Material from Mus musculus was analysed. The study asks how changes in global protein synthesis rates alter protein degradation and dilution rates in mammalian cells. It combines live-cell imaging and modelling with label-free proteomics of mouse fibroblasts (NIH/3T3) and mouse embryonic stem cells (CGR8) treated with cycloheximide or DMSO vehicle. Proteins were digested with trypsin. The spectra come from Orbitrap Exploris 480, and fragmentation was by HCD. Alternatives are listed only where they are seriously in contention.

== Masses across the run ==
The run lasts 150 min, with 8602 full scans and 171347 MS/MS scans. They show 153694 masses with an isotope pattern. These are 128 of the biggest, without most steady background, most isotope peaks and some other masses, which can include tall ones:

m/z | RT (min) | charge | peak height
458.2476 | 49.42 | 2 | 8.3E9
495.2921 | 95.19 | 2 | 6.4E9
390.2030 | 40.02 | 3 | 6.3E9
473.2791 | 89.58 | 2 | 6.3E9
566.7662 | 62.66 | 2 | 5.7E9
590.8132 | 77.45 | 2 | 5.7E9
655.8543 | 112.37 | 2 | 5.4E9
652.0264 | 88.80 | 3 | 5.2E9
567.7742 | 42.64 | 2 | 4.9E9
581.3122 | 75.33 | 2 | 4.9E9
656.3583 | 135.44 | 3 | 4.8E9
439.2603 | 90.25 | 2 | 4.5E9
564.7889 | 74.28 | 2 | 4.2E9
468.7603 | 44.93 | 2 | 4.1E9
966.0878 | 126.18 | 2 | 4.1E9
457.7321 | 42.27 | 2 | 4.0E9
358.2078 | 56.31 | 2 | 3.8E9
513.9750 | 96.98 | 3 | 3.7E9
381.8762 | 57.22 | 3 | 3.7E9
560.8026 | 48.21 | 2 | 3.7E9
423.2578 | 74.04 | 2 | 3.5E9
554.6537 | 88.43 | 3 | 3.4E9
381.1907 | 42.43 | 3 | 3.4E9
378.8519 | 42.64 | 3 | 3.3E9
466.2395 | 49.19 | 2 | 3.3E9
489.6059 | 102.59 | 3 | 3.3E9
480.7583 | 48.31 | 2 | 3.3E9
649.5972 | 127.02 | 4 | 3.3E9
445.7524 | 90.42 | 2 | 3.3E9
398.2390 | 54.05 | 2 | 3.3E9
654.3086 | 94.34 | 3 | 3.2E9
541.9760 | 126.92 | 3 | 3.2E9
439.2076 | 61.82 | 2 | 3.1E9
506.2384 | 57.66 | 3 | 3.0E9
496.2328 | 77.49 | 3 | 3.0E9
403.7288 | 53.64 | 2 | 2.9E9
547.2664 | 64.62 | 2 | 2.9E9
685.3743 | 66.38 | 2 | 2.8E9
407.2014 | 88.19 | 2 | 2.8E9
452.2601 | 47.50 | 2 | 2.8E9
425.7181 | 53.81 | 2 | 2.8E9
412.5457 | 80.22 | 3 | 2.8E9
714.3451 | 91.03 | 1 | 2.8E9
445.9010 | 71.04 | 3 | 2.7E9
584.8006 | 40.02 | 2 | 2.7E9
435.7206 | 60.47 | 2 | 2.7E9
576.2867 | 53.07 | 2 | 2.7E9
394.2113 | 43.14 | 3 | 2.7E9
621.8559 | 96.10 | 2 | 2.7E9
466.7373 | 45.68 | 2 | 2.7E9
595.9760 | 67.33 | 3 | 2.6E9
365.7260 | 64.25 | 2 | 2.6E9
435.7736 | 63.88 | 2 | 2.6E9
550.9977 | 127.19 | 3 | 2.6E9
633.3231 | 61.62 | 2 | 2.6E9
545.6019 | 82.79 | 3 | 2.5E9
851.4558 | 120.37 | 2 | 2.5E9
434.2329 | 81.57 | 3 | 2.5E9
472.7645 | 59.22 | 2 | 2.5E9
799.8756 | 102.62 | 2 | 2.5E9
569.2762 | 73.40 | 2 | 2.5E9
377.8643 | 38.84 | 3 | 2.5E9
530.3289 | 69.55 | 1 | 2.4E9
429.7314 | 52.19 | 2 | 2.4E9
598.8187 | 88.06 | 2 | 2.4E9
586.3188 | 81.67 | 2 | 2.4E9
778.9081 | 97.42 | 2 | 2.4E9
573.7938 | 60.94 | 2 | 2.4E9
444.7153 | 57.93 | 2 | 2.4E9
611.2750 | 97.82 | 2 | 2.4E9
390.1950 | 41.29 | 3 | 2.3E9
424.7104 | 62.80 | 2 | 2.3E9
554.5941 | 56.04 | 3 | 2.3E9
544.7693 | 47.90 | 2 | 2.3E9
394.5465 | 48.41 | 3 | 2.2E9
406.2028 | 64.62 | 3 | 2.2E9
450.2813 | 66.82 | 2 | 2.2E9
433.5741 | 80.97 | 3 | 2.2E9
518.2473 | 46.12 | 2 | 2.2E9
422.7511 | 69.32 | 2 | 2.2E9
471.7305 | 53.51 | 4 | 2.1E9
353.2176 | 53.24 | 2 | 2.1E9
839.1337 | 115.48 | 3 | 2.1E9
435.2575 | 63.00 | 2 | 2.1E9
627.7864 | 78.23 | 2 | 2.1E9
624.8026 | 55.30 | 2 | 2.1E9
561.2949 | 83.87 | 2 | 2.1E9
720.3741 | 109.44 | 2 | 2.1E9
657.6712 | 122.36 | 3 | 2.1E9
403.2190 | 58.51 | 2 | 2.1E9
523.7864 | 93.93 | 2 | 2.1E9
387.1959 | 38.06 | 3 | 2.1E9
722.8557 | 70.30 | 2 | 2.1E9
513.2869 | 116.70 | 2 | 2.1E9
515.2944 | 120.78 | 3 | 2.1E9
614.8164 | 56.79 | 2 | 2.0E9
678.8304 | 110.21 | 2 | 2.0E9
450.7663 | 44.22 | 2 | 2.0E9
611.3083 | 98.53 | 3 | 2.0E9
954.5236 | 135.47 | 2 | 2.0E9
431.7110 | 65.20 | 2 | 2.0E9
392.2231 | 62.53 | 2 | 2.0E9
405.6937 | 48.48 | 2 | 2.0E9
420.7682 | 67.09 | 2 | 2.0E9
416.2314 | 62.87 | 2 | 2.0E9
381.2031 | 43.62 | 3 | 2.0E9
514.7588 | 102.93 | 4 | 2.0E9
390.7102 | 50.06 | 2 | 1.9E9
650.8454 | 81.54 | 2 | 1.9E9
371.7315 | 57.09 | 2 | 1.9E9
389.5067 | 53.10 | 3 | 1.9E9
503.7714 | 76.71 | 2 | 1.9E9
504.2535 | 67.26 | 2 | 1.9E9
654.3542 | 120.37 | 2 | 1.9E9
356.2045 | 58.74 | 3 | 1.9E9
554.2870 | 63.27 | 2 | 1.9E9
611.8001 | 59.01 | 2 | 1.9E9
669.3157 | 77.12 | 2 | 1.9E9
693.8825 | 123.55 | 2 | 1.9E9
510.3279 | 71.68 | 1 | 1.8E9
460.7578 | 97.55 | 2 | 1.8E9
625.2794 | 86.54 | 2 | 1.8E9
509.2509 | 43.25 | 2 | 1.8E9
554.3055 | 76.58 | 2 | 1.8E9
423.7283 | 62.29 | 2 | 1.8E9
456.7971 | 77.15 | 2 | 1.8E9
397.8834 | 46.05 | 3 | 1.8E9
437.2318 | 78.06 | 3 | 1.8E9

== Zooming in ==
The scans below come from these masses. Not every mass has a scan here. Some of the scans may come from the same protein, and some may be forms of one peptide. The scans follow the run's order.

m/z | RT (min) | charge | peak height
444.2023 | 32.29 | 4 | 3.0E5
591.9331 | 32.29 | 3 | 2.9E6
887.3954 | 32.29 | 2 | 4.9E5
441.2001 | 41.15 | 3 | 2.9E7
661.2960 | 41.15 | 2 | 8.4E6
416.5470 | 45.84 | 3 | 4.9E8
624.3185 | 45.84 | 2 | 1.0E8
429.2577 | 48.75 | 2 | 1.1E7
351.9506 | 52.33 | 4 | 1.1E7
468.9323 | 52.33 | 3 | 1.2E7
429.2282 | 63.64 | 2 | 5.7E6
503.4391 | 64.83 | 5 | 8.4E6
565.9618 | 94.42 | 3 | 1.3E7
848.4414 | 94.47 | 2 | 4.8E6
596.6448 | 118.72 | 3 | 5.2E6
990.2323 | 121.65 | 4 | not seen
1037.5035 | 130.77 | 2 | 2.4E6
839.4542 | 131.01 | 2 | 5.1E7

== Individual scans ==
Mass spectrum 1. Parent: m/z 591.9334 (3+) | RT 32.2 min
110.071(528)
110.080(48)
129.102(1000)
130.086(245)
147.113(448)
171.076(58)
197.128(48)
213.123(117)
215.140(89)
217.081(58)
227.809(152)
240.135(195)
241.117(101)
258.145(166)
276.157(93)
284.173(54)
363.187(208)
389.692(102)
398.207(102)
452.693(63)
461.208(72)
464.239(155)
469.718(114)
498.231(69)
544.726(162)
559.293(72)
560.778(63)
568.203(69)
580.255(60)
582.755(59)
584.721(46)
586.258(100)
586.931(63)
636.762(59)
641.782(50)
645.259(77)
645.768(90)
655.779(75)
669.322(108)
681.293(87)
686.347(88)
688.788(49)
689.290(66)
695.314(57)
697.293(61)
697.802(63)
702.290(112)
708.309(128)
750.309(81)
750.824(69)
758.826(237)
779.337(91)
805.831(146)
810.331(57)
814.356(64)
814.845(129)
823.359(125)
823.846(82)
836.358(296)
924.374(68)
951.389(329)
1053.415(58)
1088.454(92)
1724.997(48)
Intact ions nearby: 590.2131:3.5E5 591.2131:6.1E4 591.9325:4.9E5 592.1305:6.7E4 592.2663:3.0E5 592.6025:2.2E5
Best match: KELNSNHDGADETSEK - almost certain, 99%
Annotation: 110.071 is imm H, 129.102 is y1-H2O, 130.086 is y1-NH3, 147.113 is y1, 217.081 is int(SE), 240.135 is b2-H2O, 241.117 is b2-NH3, 258.145 is b2, 276.157 is y2, 363.187 is y3, 461.208 is b8-NH3++, 464.239 is y4, 469.718 is b8++, 498.231 is b9++, 544.726 is y10++, 582.755 is b11-NH3++, 586.258 is precursor-NH3+++, 636.762 is y12-NH3++, 645.259 is y12++, 655.779 is b12++, 669.322 is b6-NH3, 686.347 is b6, 697.293 is b13-H2O++, 697.802 is b13-NH3++, 702.290 is y13++, 708.309 is y6, 750.309 is y14-NH3++, 758.826 is y14++, 779.337 is y7, 805.831 is b15-NH3++, 814.356 is b15++, 814.845 is y15-NH3++, 823.359 is y15++, 836.358 is y8, 951.389 is y9, 1088.454 is y10

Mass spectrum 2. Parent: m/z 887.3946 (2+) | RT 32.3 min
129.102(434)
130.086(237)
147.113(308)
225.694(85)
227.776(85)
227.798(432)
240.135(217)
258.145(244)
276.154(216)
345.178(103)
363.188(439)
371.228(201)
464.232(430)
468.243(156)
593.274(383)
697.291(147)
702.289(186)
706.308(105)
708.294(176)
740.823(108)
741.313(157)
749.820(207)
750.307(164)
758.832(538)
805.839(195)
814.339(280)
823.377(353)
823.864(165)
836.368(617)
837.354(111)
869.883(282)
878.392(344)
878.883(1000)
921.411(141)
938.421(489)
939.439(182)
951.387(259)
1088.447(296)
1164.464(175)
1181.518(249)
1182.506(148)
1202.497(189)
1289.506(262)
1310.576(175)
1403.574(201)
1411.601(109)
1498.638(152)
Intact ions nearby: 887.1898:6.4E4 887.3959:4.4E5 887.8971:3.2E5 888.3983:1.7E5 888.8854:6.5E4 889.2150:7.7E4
The same neutral mass as scan 1, at another charge and at about the same time. Shared peaks include scan 1's y3, y4, y6, y8, y9, y10, y13++ and y14++.
Best match: KELNSNHDGADETSEK - almost certain, 99%
Annotation: 129.102 is y1-H2O, 130.086 is y1-NH3, 147.113 is y1, 240.135 is b2-H2O, 258.145 is b2, 276.154 is y2, 345.178 is y3-H2O, 363.188 is y3, 371.228 is b3, 464.232 is y4, 468.243 is b4-NH3, 593.274 is y5, 697.291 is b13-H2O++, 702.289 is y13++, 706.308 is b13++, 708.294 is y6, 740.823 is b14-H2O++, 741.313 is b14-NH3++, 749.820 is b14++, 750.307 is y14-NH3++, 758.832 is y14++, 805.839 is b15-NH3++, 814.339 is b15++, 836.368 is y8, 878.392 is precursor-H2O++, 878.883 is precursor-NH3++, 921.411 is b8-NH3, 938.421 is b8, 951.387 is y9, 1088.447 is y10, 1181.518 is b11, 1202.497 is y11, 1289.506 is y12, 1310.576 is b12, 1403.574 is y13, 1411.601 is b13, 1498.638 is b14

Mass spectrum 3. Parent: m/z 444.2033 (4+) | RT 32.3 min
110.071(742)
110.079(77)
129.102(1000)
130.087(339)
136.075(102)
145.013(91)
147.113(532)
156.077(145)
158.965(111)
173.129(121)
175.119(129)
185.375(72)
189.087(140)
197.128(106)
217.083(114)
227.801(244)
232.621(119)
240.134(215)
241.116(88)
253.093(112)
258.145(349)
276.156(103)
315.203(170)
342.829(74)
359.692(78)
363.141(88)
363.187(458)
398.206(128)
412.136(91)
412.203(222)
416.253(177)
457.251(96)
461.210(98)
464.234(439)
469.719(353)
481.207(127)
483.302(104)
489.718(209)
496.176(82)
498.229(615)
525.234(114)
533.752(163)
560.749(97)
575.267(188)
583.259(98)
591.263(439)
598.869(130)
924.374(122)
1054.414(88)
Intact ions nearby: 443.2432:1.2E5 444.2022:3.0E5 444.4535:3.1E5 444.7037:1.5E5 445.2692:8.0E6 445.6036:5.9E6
The same neutral mass as scan 1, at another charge and at about the same time. Shared peaks include scan 1's b2, b8++, b9++, y1, y2, y3 and y4.
Best match: KELNSNHDGADETSEK - almost certain, 99%
Annotation: 110.071 is imm H, 129.102 is y1-H2O, 130.087 is y1-NH3, 147.113 is y1, 189.087 is int(TS), 217.083 is int(SE), 232.621 is y4++, 240.134 is b2-H2O, 241.116 is b2-NH3, 253.093 is int(HD), 258.145 is b2, 276.156 is y2, 363.187 is y3, 412.203 is b7++, 461.210 is b8-NH3++, 464.234 is y4, 469.719 is b8++, 489.718 is b9-NH3++, 498.229 is b9++, 525.234 is b10-NH3++, 533.752 is b10++, 575.267 is y5-H2O, 591.263 is b11++

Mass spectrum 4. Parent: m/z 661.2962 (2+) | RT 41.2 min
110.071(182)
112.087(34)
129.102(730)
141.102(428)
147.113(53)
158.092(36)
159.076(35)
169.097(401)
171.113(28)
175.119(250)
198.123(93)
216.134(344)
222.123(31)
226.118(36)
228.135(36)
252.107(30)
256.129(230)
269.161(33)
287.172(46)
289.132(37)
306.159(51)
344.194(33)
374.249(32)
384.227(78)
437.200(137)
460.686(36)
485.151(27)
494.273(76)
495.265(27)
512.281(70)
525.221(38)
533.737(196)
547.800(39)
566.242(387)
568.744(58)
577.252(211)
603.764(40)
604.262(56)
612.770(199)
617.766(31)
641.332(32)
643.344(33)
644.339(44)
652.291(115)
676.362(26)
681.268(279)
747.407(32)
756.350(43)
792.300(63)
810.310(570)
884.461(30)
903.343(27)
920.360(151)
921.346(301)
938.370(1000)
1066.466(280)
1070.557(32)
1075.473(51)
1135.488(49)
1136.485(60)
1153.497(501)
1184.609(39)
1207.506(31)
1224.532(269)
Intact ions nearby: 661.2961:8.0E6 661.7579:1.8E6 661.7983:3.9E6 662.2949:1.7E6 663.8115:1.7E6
Best match: PASKQEDEMMR - almost certain, 99%
Annotation: 112.087 is imm R-NH3, 141.102 is a2, 158.092 is y1-NH3, 159.076 is int(AS), 169.097 is b2, 175.119 is y1, 198.123 is int(SK-H2O), 216.134 is int(SK), 228.135 is a3, 256.129 is b3, 269.161 is int(ASK-H2O), 287.172 is int(ASK), 289.132 is y2-NH3, 306.159 is y2, 344.194 is int(SKQ), 384.227 is b4, 437.200 is y3, 460.686 is y7-H2O++, 494.273 is b5-H2O, 512.281 is b5, 525.221 is y8-NH3++, 533.737 is y8++, 566.242 is y4, 568.744 is y9-NH3++, 577.252 is y9++, 603.764 is y10-H2O++, 604.262 is y10-NH3++, 612.770 is y10++, 652.291 is precursor-H2O++, 681.268 is y5, 756.350 is b7, 792.300 is y6-H2O, 810.310 is y6, 920.360 is y7-H2O, 921.346 is y7-NH3, 938.370 is y7, 1066.466 is y8, 1135.488 is y9-H2O, 1136.485 is y9-H2O iso1, 1153.497 is y9, 1207.506 is y10-NH3, 1224.532 is y10

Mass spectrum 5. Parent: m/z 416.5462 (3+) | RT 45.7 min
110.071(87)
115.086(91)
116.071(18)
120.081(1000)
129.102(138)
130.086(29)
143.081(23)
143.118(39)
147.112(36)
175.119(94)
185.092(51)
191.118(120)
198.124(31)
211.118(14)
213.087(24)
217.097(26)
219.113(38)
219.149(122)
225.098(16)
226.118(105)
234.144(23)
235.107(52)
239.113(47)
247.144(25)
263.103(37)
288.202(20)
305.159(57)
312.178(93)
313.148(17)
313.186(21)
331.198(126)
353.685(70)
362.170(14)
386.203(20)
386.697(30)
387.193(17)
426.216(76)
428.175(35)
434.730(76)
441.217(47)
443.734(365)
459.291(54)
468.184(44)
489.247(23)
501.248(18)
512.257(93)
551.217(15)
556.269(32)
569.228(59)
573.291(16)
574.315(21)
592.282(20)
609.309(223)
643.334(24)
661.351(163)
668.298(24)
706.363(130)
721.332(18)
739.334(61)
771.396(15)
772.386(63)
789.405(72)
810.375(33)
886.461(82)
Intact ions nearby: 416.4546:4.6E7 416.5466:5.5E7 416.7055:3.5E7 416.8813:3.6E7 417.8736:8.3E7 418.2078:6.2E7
Best match: VFDPQSDKPSK - almost certain, 99%
Annotation: 120.081 is imm F, 129.102 is y1-H2O, 130.086 is y1-NH3, 147.112 is y1, 185.092 is int(PS), 198.124 is int(PQ-CO), 213.087 is int(DP), 219.149 is a2, 226.118 is int(PQ), 234.144 is y2, 235.107 is int(FD-CO), 247.144 is b2, 263.103 is int(FD), 313.148 is int(PQS), 313.186 is y3-H2O, 331.198 is y3, 362.170 is b3, 386.203 is y7-H2O++, 386.697 is y7-NH3++, 428.175 is int(DPQS), 434.730 is y8-H2O++, 441.217 is b4-H2O, 443.734 is y8++, 459.291 is y4, 501.248 is y9++, 556.269 is int(PQSDK), 574.315 is y5, 643.334 is y6-H2O, 661.351 is y6, 771.396 is y7-H2O, 772.386 is y7-NH3, 789.405 is y7, 886.461 is y8

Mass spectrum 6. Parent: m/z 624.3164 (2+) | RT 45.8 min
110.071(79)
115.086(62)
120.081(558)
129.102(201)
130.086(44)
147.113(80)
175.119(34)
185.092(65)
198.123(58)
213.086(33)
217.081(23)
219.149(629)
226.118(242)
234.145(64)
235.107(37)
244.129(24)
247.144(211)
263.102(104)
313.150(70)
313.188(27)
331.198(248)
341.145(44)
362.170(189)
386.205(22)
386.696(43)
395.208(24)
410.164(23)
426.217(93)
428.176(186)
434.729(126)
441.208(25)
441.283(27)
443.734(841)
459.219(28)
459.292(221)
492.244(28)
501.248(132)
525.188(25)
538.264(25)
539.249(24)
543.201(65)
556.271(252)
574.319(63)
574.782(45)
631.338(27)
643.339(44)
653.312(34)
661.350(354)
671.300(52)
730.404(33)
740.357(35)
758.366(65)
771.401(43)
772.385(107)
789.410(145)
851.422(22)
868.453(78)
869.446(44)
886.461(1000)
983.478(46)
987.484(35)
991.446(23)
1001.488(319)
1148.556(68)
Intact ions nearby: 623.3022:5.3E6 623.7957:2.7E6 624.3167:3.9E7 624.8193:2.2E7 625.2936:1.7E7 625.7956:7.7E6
Same neutral mass as scan 5, in a different charge state and at about the same time. The peaks in common include that scan's y3, y4, y5, y6, y7, y8, y8++ and y9++.
Best match: VFDPQSDKPSK - almost certain, 99%
Annotation: 120.081 is imm F, 129.102 is y1-H2O, 130.086 is y1-NH3, 147.113 is y1, 185.092 is int(PS), 198.123 is int(PQ-CO), 213.086 is int(DP), 219.149 is a2, 226.118 is int(PQ), 234.145 is y2, 235.107 is int(FD-CO), 244.129 is int(DK), 247.144 is b2, 263.102 is int(FD), 313.150 is int(PQS), 313.188 is y3-H2O, 331.198 is y3, 341.145 is int(DPQ), 362.170 is b3, 386.205 is y7-H2O++, 386.696 is y7-NH3++, 395.208 is y7++, 428.176 is int(DPQS), 434.729 is y8-H2O++, 441.208 is b4-H2O, 441.283 is y4-H2O, 443.734 is y8++, 459.219 is b4, 459.292 is y4, 492.244 is y9-H2O++, 501.248 is y9++, 556.271 is int(PQSDK), 574.319 is y5, 574.782 is y10++, 643.339 is y6-H2O, 661.350 is y6, 771.401 is y7-H2O, 772.385 is y7-NH3, 789.410 is y7, 868.453 is y8-H2O, 886.461 is y8, 983.478 is y9-H2O, 1001.488 is y9, 1148.556 is y10

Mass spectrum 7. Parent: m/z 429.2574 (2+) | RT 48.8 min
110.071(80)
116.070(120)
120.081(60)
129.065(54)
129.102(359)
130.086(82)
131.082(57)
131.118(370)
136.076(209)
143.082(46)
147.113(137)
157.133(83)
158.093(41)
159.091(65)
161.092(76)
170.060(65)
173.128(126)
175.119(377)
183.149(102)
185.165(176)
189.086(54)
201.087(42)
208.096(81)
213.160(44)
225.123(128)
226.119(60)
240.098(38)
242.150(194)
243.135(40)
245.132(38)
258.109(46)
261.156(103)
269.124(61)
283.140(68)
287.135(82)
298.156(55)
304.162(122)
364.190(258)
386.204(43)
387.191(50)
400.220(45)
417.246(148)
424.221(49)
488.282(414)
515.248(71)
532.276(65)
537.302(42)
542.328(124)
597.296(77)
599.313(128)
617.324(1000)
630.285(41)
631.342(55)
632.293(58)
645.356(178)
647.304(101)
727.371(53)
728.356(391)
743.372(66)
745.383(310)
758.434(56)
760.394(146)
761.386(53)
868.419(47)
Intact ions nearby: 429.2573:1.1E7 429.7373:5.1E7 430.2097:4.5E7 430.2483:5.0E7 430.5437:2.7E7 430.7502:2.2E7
Best match: VLLQQEK - highly likely, 90%
Annotation: 129.102 is y1-H2O, 130.086 is y1-NH3, 147.113 is y1, 185.165 is a2, 213.160 is b2, 386.204 is y3-H2O, 387.191 is y3-NH3, 515.248 is y4-NH3, 532.276 is y4, 645.356 is y5, 758.434 is y6
Apparently also in the isolation window: LQEALER [z=2] - 175.119 is y1, 242.150 is b2, 304.162 is y2, 417.246 is y3, 488.282 is y4, 617.324 is y5, 745.383 is y6

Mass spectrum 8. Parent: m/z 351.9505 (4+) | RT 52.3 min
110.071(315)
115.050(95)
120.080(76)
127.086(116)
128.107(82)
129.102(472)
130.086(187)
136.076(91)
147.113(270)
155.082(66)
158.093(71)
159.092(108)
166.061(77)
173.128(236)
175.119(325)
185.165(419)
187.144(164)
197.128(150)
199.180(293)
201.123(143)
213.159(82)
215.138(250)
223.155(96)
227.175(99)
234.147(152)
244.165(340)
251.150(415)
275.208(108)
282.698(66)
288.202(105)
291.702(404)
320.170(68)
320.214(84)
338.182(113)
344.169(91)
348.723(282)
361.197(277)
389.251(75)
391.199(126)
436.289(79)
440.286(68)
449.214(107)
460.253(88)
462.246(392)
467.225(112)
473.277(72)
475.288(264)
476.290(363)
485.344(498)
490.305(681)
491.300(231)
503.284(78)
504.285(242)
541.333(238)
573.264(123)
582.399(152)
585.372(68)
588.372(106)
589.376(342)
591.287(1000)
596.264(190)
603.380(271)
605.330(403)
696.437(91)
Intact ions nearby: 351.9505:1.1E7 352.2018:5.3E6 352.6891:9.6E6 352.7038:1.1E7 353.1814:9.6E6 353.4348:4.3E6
Best match: LHSEELGGPPLKK - almost certain, 99%
Annotation: 110.071 is imm H, 129.102 is y1-H2O, 130.086 is y1-NH3, 147.113 is y1, 223.155 is a2, 251.150 is b2, 275.208 is y2, 291.702 is y5++, 320.170 is b3-H2O, 320.214 is y6++, 338.182 is b3, 348.723 is y7++, 436.289 is int(PPLK), 449.214 is b4-H2O, 467.225 is b4, 485.344 is y4, 582.399 is y5, 596.264 is b5, 696.437 is y7

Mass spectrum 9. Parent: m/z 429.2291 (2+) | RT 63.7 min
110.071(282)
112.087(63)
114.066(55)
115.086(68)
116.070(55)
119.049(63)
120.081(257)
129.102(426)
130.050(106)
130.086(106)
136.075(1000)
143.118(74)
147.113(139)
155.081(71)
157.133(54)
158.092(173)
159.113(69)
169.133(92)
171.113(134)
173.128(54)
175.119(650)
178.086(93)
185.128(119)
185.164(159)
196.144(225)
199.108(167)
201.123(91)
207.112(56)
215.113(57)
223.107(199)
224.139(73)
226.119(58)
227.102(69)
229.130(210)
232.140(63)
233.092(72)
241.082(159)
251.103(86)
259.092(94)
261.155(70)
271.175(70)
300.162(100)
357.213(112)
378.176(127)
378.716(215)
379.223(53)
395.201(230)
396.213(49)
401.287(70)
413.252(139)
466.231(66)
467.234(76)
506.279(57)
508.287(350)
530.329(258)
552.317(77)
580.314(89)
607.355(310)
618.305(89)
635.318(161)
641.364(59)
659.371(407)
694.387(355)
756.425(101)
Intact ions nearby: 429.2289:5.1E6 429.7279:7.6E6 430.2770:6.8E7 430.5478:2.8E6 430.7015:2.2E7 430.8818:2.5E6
Best match: YSVIYGR - almost certain, 99%
Annotation: 112.087 is imm R-NH3, 136.075 is imm Y, 158.092 is y1-NH3, 175.119 is y1, 215.113 is y2-NH3, 223.107 is a2, 232.140 is y2, 233.092 is b2-H2O, 251.103 is b2, 378.176 is y3-NH3, 395.201 is y3, 508.287 is y4, 607.355 is y5, 694.387 is y6
Apparently also in the isolation window: TPEELLR [z=2] - 199.108 is b2, 401.287 is y3, 530.329 is y4, 659.371 is y5, 756.425 is y6

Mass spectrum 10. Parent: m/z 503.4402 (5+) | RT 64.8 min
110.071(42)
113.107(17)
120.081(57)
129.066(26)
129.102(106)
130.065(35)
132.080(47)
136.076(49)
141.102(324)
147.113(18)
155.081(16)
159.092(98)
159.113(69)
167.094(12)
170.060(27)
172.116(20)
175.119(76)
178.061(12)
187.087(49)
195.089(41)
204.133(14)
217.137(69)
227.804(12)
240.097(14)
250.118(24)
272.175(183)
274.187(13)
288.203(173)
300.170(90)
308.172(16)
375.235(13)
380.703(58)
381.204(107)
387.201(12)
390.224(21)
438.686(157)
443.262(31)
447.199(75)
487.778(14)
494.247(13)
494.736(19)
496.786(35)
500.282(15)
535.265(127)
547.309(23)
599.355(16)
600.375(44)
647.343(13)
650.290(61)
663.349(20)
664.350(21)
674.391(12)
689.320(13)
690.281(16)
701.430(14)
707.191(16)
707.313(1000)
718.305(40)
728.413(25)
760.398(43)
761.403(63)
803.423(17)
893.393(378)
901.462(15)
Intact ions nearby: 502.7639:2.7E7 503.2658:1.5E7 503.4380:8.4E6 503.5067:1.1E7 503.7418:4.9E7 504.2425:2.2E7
Best match: SVGHIFEMDDHDAQKEEEIRK - about even, 60%; else something unlisted - about even, 40%
Annotation: 110.071 is imm H, 120.081 is imm F, 129.102 is y1-H2O, 147.113 is y1, 159.113 is a2, 674.391 is y5, 803.423 is y6
Apparently also in the isolation window: IWGDC[Carbamidomethyl]TVR [z=2] - 175.119 is y1, 274.187 is y2, 300.170 is b2, 375.235 is y3, 535.265 is y4, 650.290 is y5, 707.313 is y6, 893.393 is y7

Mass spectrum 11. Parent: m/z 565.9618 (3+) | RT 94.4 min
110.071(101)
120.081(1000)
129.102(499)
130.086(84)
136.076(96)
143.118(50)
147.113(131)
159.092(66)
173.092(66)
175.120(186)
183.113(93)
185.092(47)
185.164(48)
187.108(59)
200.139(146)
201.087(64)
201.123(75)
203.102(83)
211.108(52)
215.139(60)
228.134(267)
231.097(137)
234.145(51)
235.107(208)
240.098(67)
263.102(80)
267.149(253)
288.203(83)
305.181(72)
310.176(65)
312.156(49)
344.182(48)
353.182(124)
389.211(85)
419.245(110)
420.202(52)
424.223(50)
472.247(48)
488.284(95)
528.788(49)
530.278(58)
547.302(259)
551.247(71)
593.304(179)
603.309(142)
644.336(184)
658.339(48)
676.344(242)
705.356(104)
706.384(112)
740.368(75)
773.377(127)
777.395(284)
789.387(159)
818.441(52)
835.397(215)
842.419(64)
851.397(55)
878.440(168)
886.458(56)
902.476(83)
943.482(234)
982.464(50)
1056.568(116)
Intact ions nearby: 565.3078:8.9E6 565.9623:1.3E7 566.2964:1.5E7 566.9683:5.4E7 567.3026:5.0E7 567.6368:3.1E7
Best match: AKFDVSGLTTEQMLR - almost certain, 99%
Annotation: 120.081 is imm F, 175.120 is y1, 183.113 is b2-NH3, 200.139 is b2, 288.203 is y2, 353.182 is b7++, 419.245 is y3, 530.278 is y4-NH3, 547.302 is y4, 658.339 is y5-H2O, 676.344 is y5, 705.356 is b7, 740.368 is y13-NH3++, 777.395 is y6, 818.441 is b8, 878.440 is y7
Apparently also in the isolation window: LNIWDVGGQK [z=2] - 147.113 is y1, 228.134 is b2, 389.211 is y4, 488.284 is y5, 603.309 is y6, 789.387 is y7, 902.476 is y8

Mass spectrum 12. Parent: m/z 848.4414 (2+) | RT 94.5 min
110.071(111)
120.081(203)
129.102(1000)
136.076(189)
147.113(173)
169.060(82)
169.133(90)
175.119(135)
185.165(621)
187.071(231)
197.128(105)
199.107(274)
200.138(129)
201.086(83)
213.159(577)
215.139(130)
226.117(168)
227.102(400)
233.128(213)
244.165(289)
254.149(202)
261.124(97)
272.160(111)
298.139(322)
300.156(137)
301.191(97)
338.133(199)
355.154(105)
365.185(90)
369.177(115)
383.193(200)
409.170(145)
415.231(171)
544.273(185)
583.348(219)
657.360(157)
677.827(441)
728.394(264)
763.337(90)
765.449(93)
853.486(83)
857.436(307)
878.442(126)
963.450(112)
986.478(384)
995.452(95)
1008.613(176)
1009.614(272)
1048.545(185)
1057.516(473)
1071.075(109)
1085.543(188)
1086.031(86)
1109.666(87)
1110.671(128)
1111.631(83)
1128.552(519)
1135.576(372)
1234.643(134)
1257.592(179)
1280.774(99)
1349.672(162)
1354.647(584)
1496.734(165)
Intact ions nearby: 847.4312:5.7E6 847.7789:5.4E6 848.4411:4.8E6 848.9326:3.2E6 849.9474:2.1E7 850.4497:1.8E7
The same neutral mass as scan 11, at another charge and at about the same time. The peaks in common include scan 11's b2, y1 and y7.
Best match: AKFDVSGLTTEQMLR - highly likely, 90%
Annotation: 120.081 is imm F, 175.119 is y1, 200.138 is b2, 544.273 is b5-NH3, 878.442 is y7, 1048.545 is y9, 1135.576 is y10, 1234.643 is y11, 1349.672 is y12, 1496.734 is y13
Apparently also in the isolation window: VLEPEAAEEALENGPK [z=2] - 147.113 is y1, 213.159 is b2, 244.165 is y2, 415.231 is y4, 657.360 is y6, 728.394 is y7, 857.436 is y8, 986.478 is y9, 1057.516 is y10, 1128.552 is y11, 1257.592 is y12, 1354.647 is y13

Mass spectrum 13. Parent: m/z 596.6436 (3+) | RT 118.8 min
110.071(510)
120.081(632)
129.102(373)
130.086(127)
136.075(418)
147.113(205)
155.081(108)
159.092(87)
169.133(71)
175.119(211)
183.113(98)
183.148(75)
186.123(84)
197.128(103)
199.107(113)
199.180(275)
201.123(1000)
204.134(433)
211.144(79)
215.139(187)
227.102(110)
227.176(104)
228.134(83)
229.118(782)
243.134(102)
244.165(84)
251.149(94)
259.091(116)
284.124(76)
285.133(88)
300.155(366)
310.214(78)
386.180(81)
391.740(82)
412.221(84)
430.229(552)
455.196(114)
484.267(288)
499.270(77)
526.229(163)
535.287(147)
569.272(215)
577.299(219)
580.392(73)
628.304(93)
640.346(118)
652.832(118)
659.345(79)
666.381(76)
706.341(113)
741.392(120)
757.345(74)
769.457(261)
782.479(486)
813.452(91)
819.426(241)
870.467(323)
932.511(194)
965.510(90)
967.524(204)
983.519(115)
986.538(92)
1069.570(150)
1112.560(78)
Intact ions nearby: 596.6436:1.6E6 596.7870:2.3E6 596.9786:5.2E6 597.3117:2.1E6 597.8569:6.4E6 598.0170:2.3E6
Best match: VEELTFHLLEFPEGK - almost certain, 99%
Annotation: 110.071 is imm H, 120.081 is imm F, 129.102 is y1-H2O, 130.086 is y1-NH3, 147.113 is y1, 186.123 is y2-H2O, 197.128 is int(LT-H2O), 199.107 is int(PE-CO), 199.180 is int(LL-CO), 201.123 is a2, 204.134 is y2, 215.139 is int(LT), 227.102 is int(PE), 227.176 is int(LL), 229.118 is b2, 243.134 is int(EL), 251.149 is int(HL), 259.091 is int(EE), 284.124 is int(PEG), 285.133 is int(FH), 386.180 is int(TFH), 412.221 is y4-H2O, 430.229 is y4, 535.287 is y9++, 577.299 is y5, 659.345 is y11++, 706.341 is y6, 819.426 is y7, 932.511 is y8, 1069.570 is y9

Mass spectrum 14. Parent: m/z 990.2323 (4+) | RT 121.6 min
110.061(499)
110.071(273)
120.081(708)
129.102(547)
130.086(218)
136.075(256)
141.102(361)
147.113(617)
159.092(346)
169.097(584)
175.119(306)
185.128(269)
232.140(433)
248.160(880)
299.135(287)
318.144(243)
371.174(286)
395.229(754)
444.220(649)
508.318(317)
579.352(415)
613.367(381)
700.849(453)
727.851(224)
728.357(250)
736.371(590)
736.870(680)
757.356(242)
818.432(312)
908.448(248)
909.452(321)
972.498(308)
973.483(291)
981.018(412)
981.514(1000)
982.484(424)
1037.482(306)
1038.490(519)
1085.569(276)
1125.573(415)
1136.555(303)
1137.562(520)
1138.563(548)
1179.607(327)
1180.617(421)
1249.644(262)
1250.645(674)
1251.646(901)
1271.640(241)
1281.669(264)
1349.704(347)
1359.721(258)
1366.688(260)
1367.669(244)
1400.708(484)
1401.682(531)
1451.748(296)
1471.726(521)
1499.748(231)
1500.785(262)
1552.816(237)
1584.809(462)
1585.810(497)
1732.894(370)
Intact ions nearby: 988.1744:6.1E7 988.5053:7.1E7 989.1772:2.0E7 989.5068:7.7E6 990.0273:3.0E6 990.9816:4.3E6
Best match: ASSAAPGYFAEYALGSDLHQDGGLLLNNPSALALHEC[Carbamidomethyl]K - about even, 60%; else something unlisted - about even, 40%
Annotation: 110.071 is imm H, 120.081 is imm F, 129.102 is y1-H2O, 130.086 is y1-NH3, 136.075 is imm Y, 147.113 is y1, 299.135 is b4-H2O, 757.356 is y6, 1125.573 is y10, 1251.646 is y23++, 1271.640 is y24-NH3++, 1732.894 is y16-NH3

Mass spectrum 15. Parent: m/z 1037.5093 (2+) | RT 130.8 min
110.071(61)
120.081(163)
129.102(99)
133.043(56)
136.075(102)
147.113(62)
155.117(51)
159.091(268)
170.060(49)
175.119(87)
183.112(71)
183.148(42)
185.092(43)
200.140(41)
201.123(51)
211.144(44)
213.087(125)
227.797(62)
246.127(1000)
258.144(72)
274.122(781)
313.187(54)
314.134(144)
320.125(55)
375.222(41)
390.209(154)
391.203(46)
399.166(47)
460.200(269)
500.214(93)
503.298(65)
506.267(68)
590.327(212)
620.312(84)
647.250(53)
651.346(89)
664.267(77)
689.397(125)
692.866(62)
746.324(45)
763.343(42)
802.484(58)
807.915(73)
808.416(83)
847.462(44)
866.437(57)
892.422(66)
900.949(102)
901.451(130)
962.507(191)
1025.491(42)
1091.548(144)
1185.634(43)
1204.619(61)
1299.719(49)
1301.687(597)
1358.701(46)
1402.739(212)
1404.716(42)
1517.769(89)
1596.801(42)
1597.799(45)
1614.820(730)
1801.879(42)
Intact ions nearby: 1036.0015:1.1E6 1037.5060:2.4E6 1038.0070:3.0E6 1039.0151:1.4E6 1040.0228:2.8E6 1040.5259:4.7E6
Best match: C[Carbamidomethyl]IWPDTPLEC[Carbamidomethyl]IVSLGTGR - almost certain, 99%
Annotation: 133.043 is a1, 159.091 is imm W, 175.119 is y1, 183.112 is int(SL-H2O), 183.148 is int(PL-CO), 185.092 is int(PD-CO), 201.123 is int(SL), 211.144 is int(PL), 213.087 is int(PD), 246.127 is a2, 258.144 is int(SLG), 274.122 is b2, 314.134 is int(PDT), 390.209 is y4, 399.166 is int(WPD), 460.200 is b3, 500.214 is int(WPDT), 503.298 is y5, 590.327 is y6, 651.346 is y12++, 689.397 is y7, 692.866 is y13-H2O++, 802.484 is y8, 807.915 is y15++, 808.416 is y15++ iso1, 900.949 is y16++, 901.451 is y16++ iso1, 962.507 is y9, 1091.548 is y10, 1204.619 is y11, 1301.687 is y12, 1402.739 is y13, 1517.769 is y14, 1596.801 is y15-H2O, 1597.799 is y15-NH3, 1614.820 is y15

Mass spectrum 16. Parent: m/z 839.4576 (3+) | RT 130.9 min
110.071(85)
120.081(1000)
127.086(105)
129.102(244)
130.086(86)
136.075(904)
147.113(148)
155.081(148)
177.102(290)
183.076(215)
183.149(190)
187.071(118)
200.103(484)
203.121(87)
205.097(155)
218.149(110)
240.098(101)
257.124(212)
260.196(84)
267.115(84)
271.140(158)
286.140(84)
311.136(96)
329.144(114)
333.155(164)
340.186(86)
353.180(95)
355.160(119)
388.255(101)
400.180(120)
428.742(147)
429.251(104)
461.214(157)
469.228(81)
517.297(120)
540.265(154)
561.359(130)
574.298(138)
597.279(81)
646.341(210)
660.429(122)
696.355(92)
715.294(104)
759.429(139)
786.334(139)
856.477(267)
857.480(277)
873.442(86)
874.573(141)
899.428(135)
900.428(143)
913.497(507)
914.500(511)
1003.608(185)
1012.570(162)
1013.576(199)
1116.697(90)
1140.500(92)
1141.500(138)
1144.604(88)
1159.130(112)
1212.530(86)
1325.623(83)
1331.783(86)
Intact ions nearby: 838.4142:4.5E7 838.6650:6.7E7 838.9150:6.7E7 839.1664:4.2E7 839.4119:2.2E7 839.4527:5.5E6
Best match: AQAEQALSEKESQIETLVTSLLK - highly likely, 90%
Annotation: 129.102 is y1-H2O, 130.086 is y1-NH3, 147.113 is y1, 183.076 is b2-NH3, 200.103 is b2, 260.196 is y2, 271.140 is b3, 400.180 is b4, 561.359 is y5, 660.429 is y6, 874.573 is y8, 1003.608 is y9, 1116.697 is y10, 1159.130 is y21++, 1331.783 is y12

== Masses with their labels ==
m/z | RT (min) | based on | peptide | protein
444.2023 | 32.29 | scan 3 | KELNSNHDGADETSEK | Set
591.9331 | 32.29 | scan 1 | KELNSNHDGADETSEK | Set
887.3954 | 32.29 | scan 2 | KELNSNHDGADETSEK | Set
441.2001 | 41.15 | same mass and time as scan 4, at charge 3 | PASKQEDEMMR | Arpc3
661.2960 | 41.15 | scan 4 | PASKQEDEMMR | Arpc3
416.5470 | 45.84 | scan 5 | VFDPQSDKPSK | Arpc3
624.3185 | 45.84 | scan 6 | VFDPQSDKPSK | Arpc3
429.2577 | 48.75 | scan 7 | VLLQQEK | Pnpla8
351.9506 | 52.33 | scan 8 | LHSEELGGPPLKK | Nab2
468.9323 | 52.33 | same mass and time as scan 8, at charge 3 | LHSEELGGPPLKK | Nab2
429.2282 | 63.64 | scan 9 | YSVIYGR | Nab2
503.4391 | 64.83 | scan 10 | SVGHIFEMDDHDAQKEEEIRK (uncertain) | Nab2, if the peptide is right
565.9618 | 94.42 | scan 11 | AKFDVSGLTTEQMLR | Prune1
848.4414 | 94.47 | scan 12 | AKFDVSGLTTEQMLR | Prune1
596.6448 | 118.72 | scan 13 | VEELTFHLLEFPEGK | Pnpla8
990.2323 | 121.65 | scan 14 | ASSAAPGYFAEYALGSDLHQDGGLLLNNPSALALHEC[Carbamidomethyl]K (uncertain) | Pnpla8, if the peptide is right
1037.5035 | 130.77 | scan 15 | C[Carbamidomethyl]IWPDTPLEC[Carbamidomethyl]IVSLGTGR | Pnpla8
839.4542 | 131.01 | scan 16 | AQAEQALSEKESQIETLVTSLLK | Mia2

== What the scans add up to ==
- Scans 4, 5 and 6: 2 peptides of Actin-related protein 2/3 complex subunit 3 (Arpc3, Q9JM76). These scans cover residues 120-130 and 148-158 of its 178 residues.
- Scans 7, 13 and 15: 3 peptides of Calcium-independent phospholipase A2-gamma (Pnpla8, Q8K1N1). These scans cover residues 340-346, 377-391 and 639-656 of its 776 residues. Scan 14 may belong here too.
- Scans 8 and 9: 2 peptides of NGFI-A-binding protein 2 (Nab2, Q61127). These scans cover residues 298-304 and 365-377 of its 525 residues. Scan 10 may belong here too.